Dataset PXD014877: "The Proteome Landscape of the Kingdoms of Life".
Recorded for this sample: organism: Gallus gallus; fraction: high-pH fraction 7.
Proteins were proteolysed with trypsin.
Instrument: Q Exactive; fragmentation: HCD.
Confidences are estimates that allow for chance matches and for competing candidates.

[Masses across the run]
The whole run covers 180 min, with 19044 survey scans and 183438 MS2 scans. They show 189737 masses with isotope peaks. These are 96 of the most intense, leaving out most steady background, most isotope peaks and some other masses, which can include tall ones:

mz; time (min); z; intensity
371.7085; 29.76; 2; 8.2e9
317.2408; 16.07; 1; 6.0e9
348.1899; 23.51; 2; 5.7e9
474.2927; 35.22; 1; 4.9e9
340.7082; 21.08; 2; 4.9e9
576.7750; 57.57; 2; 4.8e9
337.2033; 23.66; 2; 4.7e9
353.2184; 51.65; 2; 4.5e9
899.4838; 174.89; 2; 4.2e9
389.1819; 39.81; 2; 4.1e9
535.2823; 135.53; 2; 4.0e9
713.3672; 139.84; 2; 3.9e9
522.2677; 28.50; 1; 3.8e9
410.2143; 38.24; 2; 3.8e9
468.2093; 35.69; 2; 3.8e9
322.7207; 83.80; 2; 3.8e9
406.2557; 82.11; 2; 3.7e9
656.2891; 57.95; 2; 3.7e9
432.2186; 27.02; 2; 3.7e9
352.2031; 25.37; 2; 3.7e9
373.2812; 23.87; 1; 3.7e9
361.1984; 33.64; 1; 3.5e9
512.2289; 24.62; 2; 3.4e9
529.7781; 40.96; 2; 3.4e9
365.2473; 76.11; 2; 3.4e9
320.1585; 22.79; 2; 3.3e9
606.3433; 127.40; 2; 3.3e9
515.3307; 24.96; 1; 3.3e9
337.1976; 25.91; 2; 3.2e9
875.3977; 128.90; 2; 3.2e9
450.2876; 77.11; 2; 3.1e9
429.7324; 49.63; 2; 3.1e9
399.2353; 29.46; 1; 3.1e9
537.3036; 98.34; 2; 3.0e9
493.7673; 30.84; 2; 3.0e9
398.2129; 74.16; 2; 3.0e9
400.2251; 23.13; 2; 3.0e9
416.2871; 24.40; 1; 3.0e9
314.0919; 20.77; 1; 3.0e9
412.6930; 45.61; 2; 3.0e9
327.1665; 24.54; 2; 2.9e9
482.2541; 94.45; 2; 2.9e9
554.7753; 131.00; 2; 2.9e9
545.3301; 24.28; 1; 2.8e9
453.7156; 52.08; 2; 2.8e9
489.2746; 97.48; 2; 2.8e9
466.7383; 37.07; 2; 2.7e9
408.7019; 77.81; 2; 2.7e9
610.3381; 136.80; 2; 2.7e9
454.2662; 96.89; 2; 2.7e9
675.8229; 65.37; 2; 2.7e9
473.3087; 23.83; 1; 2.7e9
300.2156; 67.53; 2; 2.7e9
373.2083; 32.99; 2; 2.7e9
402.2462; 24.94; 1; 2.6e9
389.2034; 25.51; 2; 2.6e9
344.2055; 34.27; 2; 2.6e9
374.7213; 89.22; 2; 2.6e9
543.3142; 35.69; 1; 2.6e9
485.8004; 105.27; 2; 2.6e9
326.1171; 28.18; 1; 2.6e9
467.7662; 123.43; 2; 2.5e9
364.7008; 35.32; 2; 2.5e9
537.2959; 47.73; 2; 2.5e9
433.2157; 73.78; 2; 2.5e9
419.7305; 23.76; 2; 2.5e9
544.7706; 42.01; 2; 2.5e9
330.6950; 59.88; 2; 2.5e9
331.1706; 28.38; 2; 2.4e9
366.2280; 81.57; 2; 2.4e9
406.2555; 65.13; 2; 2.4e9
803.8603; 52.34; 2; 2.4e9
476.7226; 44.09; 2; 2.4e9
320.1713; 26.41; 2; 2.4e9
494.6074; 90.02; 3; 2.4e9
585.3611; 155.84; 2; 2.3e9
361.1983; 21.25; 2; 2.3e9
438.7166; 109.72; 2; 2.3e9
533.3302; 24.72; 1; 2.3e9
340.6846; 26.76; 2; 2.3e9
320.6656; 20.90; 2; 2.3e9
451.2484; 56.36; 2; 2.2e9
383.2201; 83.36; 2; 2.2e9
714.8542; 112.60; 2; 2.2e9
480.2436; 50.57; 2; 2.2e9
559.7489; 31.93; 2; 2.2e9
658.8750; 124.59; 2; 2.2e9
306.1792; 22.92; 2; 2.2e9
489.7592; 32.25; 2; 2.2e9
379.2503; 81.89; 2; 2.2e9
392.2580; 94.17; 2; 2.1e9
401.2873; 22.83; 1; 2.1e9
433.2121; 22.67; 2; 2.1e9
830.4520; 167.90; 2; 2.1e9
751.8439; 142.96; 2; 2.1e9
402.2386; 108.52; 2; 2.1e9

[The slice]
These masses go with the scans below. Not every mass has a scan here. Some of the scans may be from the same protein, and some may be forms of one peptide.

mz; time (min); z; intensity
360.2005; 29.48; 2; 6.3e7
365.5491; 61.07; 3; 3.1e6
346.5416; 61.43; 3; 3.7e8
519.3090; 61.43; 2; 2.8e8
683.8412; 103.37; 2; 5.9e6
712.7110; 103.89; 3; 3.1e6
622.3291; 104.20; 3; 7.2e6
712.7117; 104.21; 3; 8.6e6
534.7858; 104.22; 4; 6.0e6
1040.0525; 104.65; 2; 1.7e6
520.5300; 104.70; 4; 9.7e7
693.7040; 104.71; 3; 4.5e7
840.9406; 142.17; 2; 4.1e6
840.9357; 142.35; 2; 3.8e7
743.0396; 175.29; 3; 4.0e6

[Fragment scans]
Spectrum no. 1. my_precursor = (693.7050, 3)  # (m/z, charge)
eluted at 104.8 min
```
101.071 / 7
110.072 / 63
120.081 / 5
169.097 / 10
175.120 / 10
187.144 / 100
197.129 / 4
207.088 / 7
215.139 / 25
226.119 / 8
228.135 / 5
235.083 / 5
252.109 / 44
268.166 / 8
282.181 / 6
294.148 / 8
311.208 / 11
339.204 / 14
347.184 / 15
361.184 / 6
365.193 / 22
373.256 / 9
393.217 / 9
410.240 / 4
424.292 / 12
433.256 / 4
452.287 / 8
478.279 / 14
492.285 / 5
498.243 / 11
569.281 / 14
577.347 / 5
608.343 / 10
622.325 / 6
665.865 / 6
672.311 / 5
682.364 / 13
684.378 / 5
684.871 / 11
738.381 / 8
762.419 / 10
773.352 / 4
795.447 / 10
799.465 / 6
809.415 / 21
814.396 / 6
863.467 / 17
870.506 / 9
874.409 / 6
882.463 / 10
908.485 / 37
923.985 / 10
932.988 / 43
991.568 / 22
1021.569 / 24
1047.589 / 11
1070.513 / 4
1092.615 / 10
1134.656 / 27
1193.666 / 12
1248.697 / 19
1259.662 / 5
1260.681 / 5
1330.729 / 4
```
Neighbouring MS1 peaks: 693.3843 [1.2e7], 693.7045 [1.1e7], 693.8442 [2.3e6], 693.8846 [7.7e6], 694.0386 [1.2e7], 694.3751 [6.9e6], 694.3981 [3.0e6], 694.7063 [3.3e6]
Assigned peaks: y1 +R 175.120, y3 +GE 361.184, y4 +H 498.243, y5 +A 569.281, y6 +L 682.364, y7 +L 795.447, y9 +PV 991.568, y10 +T 1092.615, y11 +T 1193.666, y12 +H 1330.729, y12²⁺ 665.865, y16²⁺ 882.463, y17²⁺ +T 932.988, y17³⁺ 622.325, b2 +TI 215.139, y17-H2O²⁺ 923.985, b2-H2O 197.129, a2 187.144, Imm-Q 101.071, Imm-H 110.072, Imm-F 120.081
First choice: TITGFQTHTTPVLLAHGER [99%]
Protein: 26S proteasome non-ATPase regulatory subunit 2 (PSMD2, A0A8V0YQY8)
Probably mixed in: LGPALATGNVVVM(ox)K/2 at m/z 693.39, with b3 268.166, y2 294.148, b4 339.204, y3 393.217, b5 452.287, y4 492.285, y7 762.419, y8 863.467, y10 1047.589

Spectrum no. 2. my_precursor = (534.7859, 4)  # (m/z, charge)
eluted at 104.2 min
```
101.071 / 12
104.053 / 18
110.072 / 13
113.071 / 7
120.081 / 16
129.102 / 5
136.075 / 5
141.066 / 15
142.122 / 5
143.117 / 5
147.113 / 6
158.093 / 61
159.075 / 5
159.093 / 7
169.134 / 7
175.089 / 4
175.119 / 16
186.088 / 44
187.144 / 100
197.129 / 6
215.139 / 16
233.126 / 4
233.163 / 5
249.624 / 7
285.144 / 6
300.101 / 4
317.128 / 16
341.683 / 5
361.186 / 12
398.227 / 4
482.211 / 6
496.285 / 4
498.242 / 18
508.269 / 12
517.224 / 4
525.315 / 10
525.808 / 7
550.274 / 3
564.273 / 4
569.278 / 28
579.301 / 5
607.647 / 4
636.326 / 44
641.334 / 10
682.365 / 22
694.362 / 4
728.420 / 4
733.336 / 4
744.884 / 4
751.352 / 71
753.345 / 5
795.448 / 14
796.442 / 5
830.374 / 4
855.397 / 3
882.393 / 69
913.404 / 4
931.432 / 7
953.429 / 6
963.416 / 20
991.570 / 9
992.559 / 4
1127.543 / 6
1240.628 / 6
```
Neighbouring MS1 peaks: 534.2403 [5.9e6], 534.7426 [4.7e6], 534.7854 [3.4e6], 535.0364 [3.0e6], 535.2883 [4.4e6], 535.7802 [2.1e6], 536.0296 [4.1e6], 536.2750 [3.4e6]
Relative to scan 1, the neutral mass is about 57.02 Da heavier. Shared peaks include that scan's b2, y1, y3, y4, y5, y6, y7 and y9. Shifted by that mass, divided by the ion's charge: scan 1's y17³⁺ to 641.334.
Assigned peaks: y1 +R 175.119, y3 +GE 361.186, y4 +H 498.242, y4²⁺ 249.624, y5 +A 569.278, y5²⁺ 285.144, y6 +L 682.365, y6²⁺ 341.683, y7 +L 795.448, y7²⁺ 398.227, y9 +PV 991.570, y9²⁺ 496.285, y16³⁺ 607.647, y17³⁺ +T 641.334, b2 +TI 215.139, y1-NH3 158.093, b2-H2O 197.129, b10-H2O 1127.543, b10-H2O²⁺ 564.273, a2 187.144, internal TG-H2O 141.066, internal TG 159.075, Imm-Q 101.071, Imm-H 110.072, Imm-F 120.081
First choice: TITGFQTH(cam)TTPVLLAHGER [60%]; (cam)-TITGFQTHTTPVLLAHGER [5%]; another sequence or form [35%]
Localization is not certain.
Protein: 26S proteasome non-ATPase regulatory subunit 2 (PSMD2, A0A8V0YQY8), if the peptide is right

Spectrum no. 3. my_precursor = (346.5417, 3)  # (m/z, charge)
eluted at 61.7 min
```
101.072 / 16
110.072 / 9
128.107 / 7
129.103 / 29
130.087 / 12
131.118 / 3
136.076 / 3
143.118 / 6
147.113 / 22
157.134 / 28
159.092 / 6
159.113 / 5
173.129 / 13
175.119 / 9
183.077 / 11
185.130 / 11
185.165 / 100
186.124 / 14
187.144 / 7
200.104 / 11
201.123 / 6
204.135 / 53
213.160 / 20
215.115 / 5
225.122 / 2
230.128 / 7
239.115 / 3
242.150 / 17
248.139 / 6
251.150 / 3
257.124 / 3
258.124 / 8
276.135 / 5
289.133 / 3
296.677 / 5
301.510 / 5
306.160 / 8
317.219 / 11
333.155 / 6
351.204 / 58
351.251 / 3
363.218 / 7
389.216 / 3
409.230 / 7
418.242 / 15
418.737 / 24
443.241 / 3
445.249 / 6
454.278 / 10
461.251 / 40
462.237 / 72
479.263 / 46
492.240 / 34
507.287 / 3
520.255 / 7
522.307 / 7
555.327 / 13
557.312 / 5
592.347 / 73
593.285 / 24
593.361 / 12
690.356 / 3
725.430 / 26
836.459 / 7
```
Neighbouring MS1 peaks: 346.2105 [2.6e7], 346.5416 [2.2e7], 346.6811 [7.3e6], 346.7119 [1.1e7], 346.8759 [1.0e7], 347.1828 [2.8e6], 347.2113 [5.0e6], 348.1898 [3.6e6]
Assigned peaks: y1 +K 147.113, y2 +G 204.135, y3 +L 317.219, y3²⁺ 159.113, y4 +H 454.278, y5 +T 555.327, y7 +GL 725.430, y7²⁺ 363.218, b2 +LA 185.130, y1-H2O 129.103, y1-NH3 130.087, y2-H2O 186.124, y8-NH3 836.459, y8-H2O²⁺ 418.242, y8-NH3²⁺ 418.737, b8-NH3²⁺ 409.230, a2 157.134, internal AQG 257.124, Imm-Q 101.072, Imm-H 110.072
First choice: LAQGLTHLGK [85%]; IAQGLTHLGK [15%]
I/L variants: identical fragment masses.
Protein: 26S proteasome non-ATPase regulatory subunit 2 (PSMD2, A0A8V0YQY8)

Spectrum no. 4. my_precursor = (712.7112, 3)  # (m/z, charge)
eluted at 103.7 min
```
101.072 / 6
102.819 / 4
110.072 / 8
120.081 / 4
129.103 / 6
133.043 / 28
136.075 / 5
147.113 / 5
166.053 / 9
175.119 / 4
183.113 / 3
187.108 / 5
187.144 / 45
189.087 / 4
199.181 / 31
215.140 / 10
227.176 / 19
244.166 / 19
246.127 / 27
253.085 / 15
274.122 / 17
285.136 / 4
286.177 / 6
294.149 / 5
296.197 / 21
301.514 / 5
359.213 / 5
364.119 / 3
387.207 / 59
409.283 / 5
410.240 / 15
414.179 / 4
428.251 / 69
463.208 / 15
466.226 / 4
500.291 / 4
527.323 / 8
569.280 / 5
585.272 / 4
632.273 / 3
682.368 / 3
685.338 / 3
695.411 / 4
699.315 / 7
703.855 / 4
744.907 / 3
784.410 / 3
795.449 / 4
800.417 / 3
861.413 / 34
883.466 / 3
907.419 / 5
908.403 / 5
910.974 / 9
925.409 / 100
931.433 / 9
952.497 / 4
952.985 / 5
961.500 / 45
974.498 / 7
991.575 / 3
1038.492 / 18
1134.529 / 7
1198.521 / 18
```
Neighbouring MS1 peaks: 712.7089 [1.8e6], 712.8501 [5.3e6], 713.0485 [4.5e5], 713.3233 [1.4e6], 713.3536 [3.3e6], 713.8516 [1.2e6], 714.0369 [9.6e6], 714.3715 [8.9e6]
Assigned peaks: y1 +R 175.119, y5 569.280, y6 +L 682.368, y7 +L 795.449, y9 +PV 991.575, y13²⁺ 744.907, y16²⁺ +GFQ 910.974, y17²⁺ +T 961.500, b2 +TI 215.140, y14-NH3²⁺ 800.417, y17-H2O²⁺ 952.497, y17-NH3²⁺ 952.985, a2 187.144, Imm-Q 101.072, Imm-H 110.072, Imm-F 120.081
First choice: TITGFQTH(cam)TTPVLLAHGER [35%]; another sequence or form [65%]
Protein: 26S proteasome non-ATPase regulatory subunit 2 (PSMD2, A0A8V0YQY8), if the peptide is right

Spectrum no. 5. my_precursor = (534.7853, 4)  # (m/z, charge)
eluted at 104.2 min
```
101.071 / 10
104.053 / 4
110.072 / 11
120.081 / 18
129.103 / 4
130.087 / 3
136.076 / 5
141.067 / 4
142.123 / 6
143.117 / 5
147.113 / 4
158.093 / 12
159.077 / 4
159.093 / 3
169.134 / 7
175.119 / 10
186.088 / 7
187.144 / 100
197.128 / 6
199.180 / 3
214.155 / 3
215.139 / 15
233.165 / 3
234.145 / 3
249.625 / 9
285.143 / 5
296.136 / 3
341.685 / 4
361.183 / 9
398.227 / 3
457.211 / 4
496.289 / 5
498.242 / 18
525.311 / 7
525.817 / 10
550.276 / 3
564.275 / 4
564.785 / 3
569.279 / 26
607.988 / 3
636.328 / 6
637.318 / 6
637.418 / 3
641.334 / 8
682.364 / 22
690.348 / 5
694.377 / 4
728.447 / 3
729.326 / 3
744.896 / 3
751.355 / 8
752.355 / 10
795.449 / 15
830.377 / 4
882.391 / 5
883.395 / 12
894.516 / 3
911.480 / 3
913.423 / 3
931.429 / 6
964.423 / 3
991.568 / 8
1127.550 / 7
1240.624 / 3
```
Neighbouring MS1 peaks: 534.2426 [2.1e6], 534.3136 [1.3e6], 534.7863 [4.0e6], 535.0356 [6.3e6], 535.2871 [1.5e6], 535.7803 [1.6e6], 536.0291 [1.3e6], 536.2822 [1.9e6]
Relative to scan 1, this peptide measures about 57.02 Da heavier. Recurring here: scan 1's b2, y1, y3, y4, y5, y6, y7 and y9. Shifted by that mass, divided by the ion's charge: scan 1's y12²⁺ to 694.377, y17³⁺ to 641.334.
Assigned peaks: y1 +R 175.119, y3 +GE 361.183, y4 +H 498.242, y4²⁺ 249.625, y5 +A 569.279, y5²⁺ 285.143, y6 +L 682.364, y6²⁺ 341.685, y7 +L 795.449, y7²⁺ 398.227, y8 +V 894.516, y9 +P 991.568, y9²⁺ 496.289, y12²⁺ +H(cam)TT 694.377, y13²⁺ +T 744.896, y17³⁺ 641.334, b2 +TI 215.139, y1-NH3 158.093, b2-H2O 197.128, b10-H2O 1127.550, b10-H2O²⁺ 564.275, a2 187.144, internal TG-H2O 141.067, internal TG 159.077, internal TH(cam) 296.136, Imm-Q 101.071, Imm-H 110.072, Imm-F 120.081
First choice: TITGFQTH(cam)TTPVLLAHGER [70%]; another sequence or form [30%]
Protein: 26S proteasome non-ATPase regulatory subunit 2 (PSMD2, A0A8V0YQY8), if the peptide is right

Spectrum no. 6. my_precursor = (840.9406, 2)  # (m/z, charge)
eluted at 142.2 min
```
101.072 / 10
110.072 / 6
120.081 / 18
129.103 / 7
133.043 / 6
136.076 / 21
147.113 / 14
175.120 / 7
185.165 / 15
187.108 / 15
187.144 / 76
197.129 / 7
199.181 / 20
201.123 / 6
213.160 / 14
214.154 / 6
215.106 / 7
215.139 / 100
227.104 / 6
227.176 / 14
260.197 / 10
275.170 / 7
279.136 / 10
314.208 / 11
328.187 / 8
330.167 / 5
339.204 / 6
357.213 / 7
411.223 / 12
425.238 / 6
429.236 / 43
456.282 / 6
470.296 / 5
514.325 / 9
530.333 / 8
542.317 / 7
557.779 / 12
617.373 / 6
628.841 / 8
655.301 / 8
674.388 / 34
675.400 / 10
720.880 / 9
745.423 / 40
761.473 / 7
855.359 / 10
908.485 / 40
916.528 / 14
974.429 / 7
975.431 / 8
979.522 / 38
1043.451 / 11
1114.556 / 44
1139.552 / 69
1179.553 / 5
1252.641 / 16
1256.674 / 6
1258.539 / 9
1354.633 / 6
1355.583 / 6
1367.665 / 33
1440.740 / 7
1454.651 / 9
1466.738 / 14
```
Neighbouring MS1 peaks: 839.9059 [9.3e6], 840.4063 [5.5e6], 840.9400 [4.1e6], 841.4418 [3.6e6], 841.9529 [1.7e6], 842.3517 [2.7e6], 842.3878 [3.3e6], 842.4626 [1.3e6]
Assigned peaks: y1 +K 147.113, y2 +L 260.197, y5 +GNV 530.333, y7 +GS 674.388, y8 +A 745.423, y9 +Y 908.485, y10 +A 979.522, y11 +C(cam) 1139.552, y12 +I 1252.641, y13 +D 1367.665, y14 +V 1466.738, b2 +TL 215.139, b3 +V 314.208, b4 +D 429.236, b5 +I 542.317, y1-H2O 129.103, y4-NH3 456.282, b2-H2O 197.129, b4-H2O 411.223, a2 187.144, a5 514.325, internal LV-CO 185.165, internal LV 213.160, internal LVD 328.187, Imm-C(cam) 133.043, Imm-Y 136.076
First choice: TLVDIC(cam)AYAGSGNVLK [90%]
Protein: 26S proteasome non-ATPase regulatory subunit 2 (PSMD2, A0A8V0YQY8)

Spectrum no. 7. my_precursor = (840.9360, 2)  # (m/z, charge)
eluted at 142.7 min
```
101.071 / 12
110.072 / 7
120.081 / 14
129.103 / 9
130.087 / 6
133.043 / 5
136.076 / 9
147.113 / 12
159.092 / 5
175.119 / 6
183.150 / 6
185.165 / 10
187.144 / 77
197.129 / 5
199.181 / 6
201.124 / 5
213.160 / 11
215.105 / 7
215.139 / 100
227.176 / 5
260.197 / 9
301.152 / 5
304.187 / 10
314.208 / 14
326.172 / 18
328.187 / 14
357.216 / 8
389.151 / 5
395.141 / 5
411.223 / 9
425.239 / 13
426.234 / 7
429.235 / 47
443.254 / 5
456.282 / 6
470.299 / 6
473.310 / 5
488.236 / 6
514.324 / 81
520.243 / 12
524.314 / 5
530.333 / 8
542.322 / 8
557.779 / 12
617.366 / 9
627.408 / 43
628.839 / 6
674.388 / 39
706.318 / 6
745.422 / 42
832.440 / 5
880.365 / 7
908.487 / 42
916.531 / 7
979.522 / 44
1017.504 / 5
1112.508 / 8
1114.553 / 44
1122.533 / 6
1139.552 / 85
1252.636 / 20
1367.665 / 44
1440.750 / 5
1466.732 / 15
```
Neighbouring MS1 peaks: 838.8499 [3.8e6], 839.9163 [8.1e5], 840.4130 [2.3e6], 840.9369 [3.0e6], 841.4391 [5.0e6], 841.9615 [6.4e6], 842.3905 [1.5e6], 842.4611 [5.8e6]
Same precursor as scan 6. Recurring here: scan 6's y7, y8, y9, y10, y11, y12, y13 and y14.
Assigned peaks: y1 +K 147.113, y2 +L 260.197, y4 +NV 473.310, y5 +G 530.333, y6 +S 617.366, y7 +G 674.388, y8 +A 745.422, y9 +Y 908.487, y10 +A 979.522, y11 +C(cam) 1139.552, y12 +I 1252.636, y13 +D 1367.665, y14 +V 1466.732, b2 +TL 215.139, b3 +V 314.208, b4 +D 429.235, b5 +I 542.322, y1-H2O 129.103, y1-NH3 130.087, y4-NH3 456.282, y11-NH3 1122.533, b2-H2O 197.129, b4-H2O 411.223, b5-H2O 524.314, a2 187.144, a5 514.324, internal LV-CO 185.165, internal LV 213.160, internal LVD 328.187, internal DIC(cam) 389.151, internal C(cam)AY 395.141, Imm-C(cam) 133.043, Imm-Y 136.076
First choice: TLVDIC(cam)AYAGSGNVLK [99%]
Protein: 26S proteasome non-ATPase regulatory subunit 2 (PSMD2, A0A8V0YQY8)

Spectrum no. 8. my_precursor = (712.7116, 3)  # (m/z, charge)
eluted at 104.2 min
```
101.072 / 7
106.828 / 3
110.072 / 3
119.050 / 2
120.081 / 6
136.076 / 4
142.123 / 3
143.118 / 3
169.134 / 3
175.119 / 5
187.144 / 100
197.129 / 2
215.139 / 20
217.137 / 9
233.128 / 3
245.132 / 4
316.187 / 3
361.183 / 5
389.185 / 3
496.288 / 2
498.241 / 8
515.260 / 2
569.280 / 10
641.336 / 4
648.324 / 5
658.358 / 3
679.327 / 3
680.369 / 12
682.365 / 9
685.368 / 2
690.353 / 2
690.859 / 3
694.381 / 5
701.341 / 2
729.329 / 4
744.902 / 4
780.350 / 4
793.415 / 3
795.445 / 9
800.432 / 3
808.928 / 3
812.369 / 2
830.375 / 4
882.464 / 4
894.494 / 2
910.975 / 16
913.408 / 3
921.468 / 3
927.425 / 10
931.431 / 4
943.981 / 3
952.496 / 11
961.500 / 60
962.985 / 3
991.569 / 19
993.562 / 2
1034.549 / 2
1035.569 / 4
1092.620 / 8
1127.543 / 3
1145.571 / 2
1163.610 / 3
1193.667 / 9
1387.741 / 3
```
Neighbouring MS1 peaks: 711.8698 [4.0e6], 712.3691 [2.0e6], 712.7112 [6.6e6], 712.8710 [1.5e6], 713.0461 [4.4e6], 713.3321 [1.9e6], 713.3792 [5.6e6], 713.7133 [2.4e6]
Relative to scan 1, this peptide measures about 57.02 Da heavier. Recurring here: that scan's y3, y4, y5, y6, y7, y9, y10 and y11. Moved by the same mass, divided by the ion's charge: scan 1's y12 to 1387.741, y12²⁺ to 694.381, y16²⁺ to 910.975, y17²⁺ to 961.500, y17³⁺ to 641.336.
Assigned peaks: y1 +R 175.119, y3 +GE 361.183, y4 +H 498.241, y5 +A 569.280, y6 +L 682.365, y7 +L 795.445, y9 +PV 991.569, y9²⁺ 496.288, y10 +T 1092.620, y11 +T 1193.667, y12 +H(cam) 1387.741, y12²⁺ 694.381, y13²⁺ +T 744.902, y14²⁺ +Q 808.928, y15²⁺ +F 882.464, y16²⁺ +G 910.975, y17²⁺ +T 961.500, y17³⁺ 641.336, b2 +TI 215.139, b3 +T 316.187, b10 1145.571, y12-H2O²⁺ 685.368, y17-H2O²⁺ 952.496, b2-H2O 197.129, b10-H2O 1127.543, a2 187.144, Imm-Q 101.072, Imm-H 110.072, Imm-F 120.081
First choice: TITGFQTH(cam)TTPVLLAHGER [90%]
Protein: 26S proteasome non-ATPase regulatory subunit 2 (PSMD2, A0A8V0YQY8)

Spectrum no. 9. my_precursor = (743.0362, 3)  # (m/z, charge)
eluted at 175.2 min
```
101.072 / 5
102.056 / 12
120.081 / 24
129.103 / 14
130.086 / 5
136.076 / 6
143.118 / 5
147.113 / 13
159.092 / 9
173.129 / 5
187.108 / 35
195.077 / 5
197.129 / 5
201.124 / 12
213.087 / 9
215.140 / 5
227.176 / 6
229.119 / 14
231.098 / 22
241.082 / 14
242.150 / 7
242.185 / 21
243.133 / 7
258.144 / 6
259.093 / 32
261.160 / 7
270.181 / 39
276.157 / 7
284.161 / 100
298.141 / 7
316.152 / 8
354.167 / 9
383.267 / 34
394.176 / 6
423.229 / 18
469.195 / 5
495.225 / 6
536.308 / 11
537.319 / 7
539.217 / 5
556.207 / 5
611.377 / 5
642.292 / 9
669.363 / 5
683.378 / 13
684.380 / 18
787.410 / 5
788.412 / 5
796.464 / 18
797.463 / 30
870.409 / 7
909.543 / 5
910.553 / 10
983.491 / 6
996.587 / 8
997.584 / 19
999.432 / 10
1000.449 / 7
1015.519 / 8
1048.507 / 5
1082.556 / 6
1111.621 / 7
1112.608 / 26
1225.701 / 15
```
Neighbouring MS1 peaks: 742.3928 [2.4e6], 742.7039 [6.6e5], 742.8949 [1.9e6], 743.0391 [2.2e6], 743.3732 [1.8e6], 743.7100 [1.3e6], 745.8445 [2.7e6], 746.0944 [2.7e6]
Assigned peaks: y1 +K 147.113, y3 +SC(cam) 394.176, y4 +T 495.225, y5 +F 642.292, y7 +DI 870.409, y8 +E 999.432, b7 787.410, b9 +VE 1015.519, y1-H2O 129.103, y1-NH3 130.086, y18-NH3²⁺ 1048.507, Imm-E 102.056, Imm-F 120.081, b7 isotope 788.412
First choice: LALM(ox)LNDVELVEDIFTSC(cam)K isolated at M+1 [85%]; another sequence or form [15%]
Protein: 26S proteasome non-ATPase regulatory subunit 2 (PSMD2, A0A8V0YQY8)

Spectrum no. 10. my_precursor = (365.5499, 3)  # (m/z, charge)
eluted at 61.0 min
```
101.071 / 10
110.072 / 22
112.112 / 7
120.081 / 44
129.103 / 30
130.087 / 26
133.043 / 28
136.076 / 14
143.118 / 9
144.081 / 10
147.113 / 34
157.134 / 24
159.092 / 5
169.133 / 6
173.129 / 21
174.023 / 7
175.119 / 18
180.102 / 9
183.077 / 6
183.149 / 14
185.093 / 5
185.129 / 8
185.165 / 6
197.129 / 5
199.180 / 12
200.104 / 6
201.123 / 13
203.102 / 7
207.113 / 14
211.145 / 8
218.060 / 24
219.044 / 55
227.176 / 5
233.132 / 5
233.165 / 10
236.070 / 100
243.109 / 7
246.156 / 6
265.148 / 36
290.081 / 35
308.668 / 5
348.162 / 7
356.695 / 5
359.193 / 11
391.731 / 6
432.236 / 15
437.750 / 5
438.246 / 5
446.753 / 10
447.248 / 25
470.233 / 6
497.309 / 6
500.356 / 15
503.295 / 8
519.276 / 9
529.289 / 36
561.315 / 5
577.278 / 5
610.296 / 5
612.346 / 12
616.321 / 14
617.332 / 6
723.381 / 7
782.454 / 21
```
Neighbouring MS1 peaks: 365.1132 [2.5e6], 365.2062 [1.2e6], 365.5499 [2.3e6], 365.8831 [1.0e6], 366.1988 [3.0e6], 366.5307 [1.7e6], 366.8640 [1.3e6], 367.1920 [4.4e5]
Assigned peaks: y1 +K 147.113, y5 612.346, y7 +GL 782.454, y7²⁺ 391.731, b2 +LA 185.129, y1-H2O 129.103, y1-NH3 130.087, y8-H2O²⁺ 446.753, y8-NH3²⁺ 447.248, a2 157.134, Imm-Q 101.071, Imm-H 110.072
First choice: LAQGLTH(cam)LGK [25%]; IAQGLTH(cam)LGK [10%]; another sequence or form [65%]
I/L variants: identical fragment masses.
Protein: 26S proteasome non-ATPase regulatory subunit 2 (PSMD2, A0A8V0YQY8), if the peptide is right

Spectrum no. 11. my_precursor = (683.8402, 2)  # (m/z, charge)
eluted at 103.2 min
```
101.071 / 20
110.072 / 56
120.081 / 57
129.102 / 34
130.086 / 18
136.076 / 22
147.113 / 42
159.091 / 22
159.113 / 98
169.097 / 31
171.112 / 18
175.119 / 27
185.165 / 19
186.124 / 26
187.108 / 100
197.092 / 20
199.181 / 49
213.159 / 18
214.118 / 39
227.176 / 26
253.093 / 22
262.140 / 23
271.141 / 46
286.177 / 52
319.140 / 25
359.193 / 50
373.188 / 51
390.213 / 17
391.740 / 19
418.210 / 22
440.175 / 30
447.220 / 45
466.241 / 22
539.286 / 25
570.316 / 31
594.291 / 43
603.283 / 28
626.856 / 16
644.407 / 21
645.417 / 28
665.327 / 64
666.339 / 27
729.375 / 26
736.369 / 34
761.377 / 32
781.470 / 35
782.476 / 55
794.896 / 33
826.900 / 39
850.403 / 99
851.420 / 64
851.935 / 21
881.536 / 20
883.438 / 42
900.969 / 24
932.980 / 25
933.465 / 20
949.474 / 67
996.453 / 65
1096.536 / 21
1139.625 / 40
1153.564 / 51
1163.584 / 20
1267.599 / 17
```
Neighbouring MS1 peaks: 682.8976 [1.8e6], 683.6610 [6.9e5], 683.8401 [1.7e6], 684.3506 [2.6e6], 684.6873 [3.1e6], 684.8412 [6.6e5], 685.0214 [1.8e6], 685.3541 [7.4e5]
Assigned peaks: y1 +K 147.113, y2 +D 262.140, y4 +GQ 447.220, y5 +F 594.291, y6 +A 665.327, y7 +A 736.369, y8 +N 850.403, y9 +V 949.474, y10 +F 1096.536, y11 +G 1153.564, y12 +N 1267.599, b2 +VN 214.118, b3 +G 271.141, b4 +F 418.210, y1-H2O 129.102, y1-NH3 130.086, y9-H2O²⁺ 466.241, b2-NH3 197.092, a2 186.124, a4 390.213, internal NGF 319.140, Imm-Q 101.071, Imm-F 120.081
First choice: VNGFVNAAFGQDK [99%]
Protein: 26S proteasome non-ATPase regulatory subunit 2 (PSMD2, A0A8V0YQY8)

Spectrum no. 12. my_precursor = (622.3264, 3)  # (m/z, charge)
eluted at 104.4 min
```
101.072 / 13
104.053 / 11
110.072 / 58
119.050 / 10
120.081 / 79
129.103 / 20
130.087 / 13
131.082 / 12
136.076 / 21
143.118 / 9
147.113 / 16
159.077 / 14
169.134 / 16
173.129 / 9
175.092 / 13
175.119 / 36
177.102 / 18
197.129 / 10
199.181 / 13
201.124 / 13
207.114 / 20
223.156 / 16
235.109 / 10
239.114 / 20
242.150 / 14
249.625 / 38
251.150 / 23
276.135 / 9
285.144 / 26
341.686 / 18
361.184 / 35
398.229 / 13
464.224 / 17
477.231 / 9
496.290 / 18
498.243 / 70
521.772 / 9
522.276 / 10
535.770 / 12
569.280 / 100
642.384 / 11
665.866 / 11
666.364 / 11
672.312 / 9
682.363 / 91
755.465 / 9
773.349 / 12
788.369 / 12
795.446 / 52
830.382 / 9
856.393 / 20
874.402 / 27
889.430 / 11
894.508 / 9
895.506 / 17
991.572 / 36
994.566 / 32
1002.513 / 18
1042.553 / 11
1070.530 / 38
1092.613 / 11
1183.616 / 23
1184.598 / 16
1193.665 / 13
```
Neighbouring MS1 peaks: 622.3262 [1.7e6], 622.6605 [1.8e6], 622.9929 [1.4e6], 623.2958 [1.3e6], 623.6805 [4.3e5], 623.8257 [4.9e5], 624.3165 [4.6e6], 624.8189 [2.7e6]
Against scan 1, the neutral mass is about 214.14 Da lighter. The peaks in common include scan 1's y4, y5, y6, y7, y9, y10, y11 and y12²⁺.
Assigned peaks: y1 +R 175.119, y3 +GE 361.184, y4 +H 498.243, y4²⁺ 249.625, y5 +A 569.280, y5²⁺ 285.144, y6 +L 682.363, y6²⁺ 341.686, y7 +L 795.446, y7²⁺ 398.229, y8 +V 894.508, y9 +P 991.572, y9²⁺ 496.290, y10 +T 1092.613, y11 +T 1193.665, y12²⁺ +H 665.866, b2 +TG 159.077, b6 672.312, b8 +TT 874.402, b10 +PV 1070.530, b10²⁺ 535.770, b11 +L 1183.616, y5-H2O²⁺ 276.135, b8-H2O 856.393, b9-H2O²⁺ 477.231, a2 131.082, internal PV-CO 169.134, internal PV 197.129, internal TH 239.114, Imm-Q 101.072, Imm-H 110.072, Imm-F 120.081, y12²⁺ isotope 666.364
First choice: TGFQTHTTPVLLAHGER [99%]
Protein: 26S proteasome non-ATPase regulatory subunit 2 (PSMD2, A0A8V0YQY8)

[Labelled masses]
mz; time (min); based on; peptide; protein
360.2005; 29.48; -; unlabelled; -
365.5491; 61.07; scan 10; LAQGLTH(cam)LGK (only a guess); PSMD2, if the peptide is right
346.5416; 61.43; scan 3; LAQGLTHLGK; PSMD2
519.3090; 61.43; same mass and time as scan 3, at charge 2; LAQGLTHLGK; PSMD2
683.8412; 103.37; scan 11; VNGFVNAAFGQDK; PSMD2
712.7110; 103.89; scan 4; TITGFQTH(cam)TTPVLLAHGER (only a guess); PSMD2, if the peptide is right
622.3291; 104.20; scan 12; TGFQTHTTPVLLAHGER; PSMD2
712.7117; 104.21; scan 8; TITGFQTH(cam)TTPVLLAHGER; PSMD2
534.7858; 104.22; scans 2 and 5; TITGFQTH(cam)TTPVLLAHGER (uncertain); PSMD2, if the peptide is right
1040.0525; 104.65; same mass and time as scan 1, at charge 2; TITGFQTHTTPVLLAHGER; PSMD2
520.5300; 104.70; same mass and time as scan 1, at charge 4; TITGFQTHTTPVLLAHGER; PSMD2
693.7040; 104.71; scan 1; TITGFQTHTTPVLLAHGER; PSMD2
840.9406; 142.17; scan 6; TLVDIC(cam)AYAGSGNVLK; PSMD2
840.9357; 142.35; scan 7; TLVDIC(cam)AYAGSGNVLK; PSMD2
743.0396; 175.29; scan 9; LALM(ox)LNDVELVEDIFTSC(cam)K isolated at M+1; PSMD2

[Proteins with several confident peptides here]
- Scans 1, 3, 6, 7, 8, 9, 11 and 12: 6 peptides of 26S proteasome non-ATPase regulatory subunit 2 (PSMD2, A0A8V0YQY8). These scans cover residues 268-286, 377-389, 593-608, 783-792 and 880-898 of its 927 residues. Scans 2, 4, 5 and 10 may belong here too.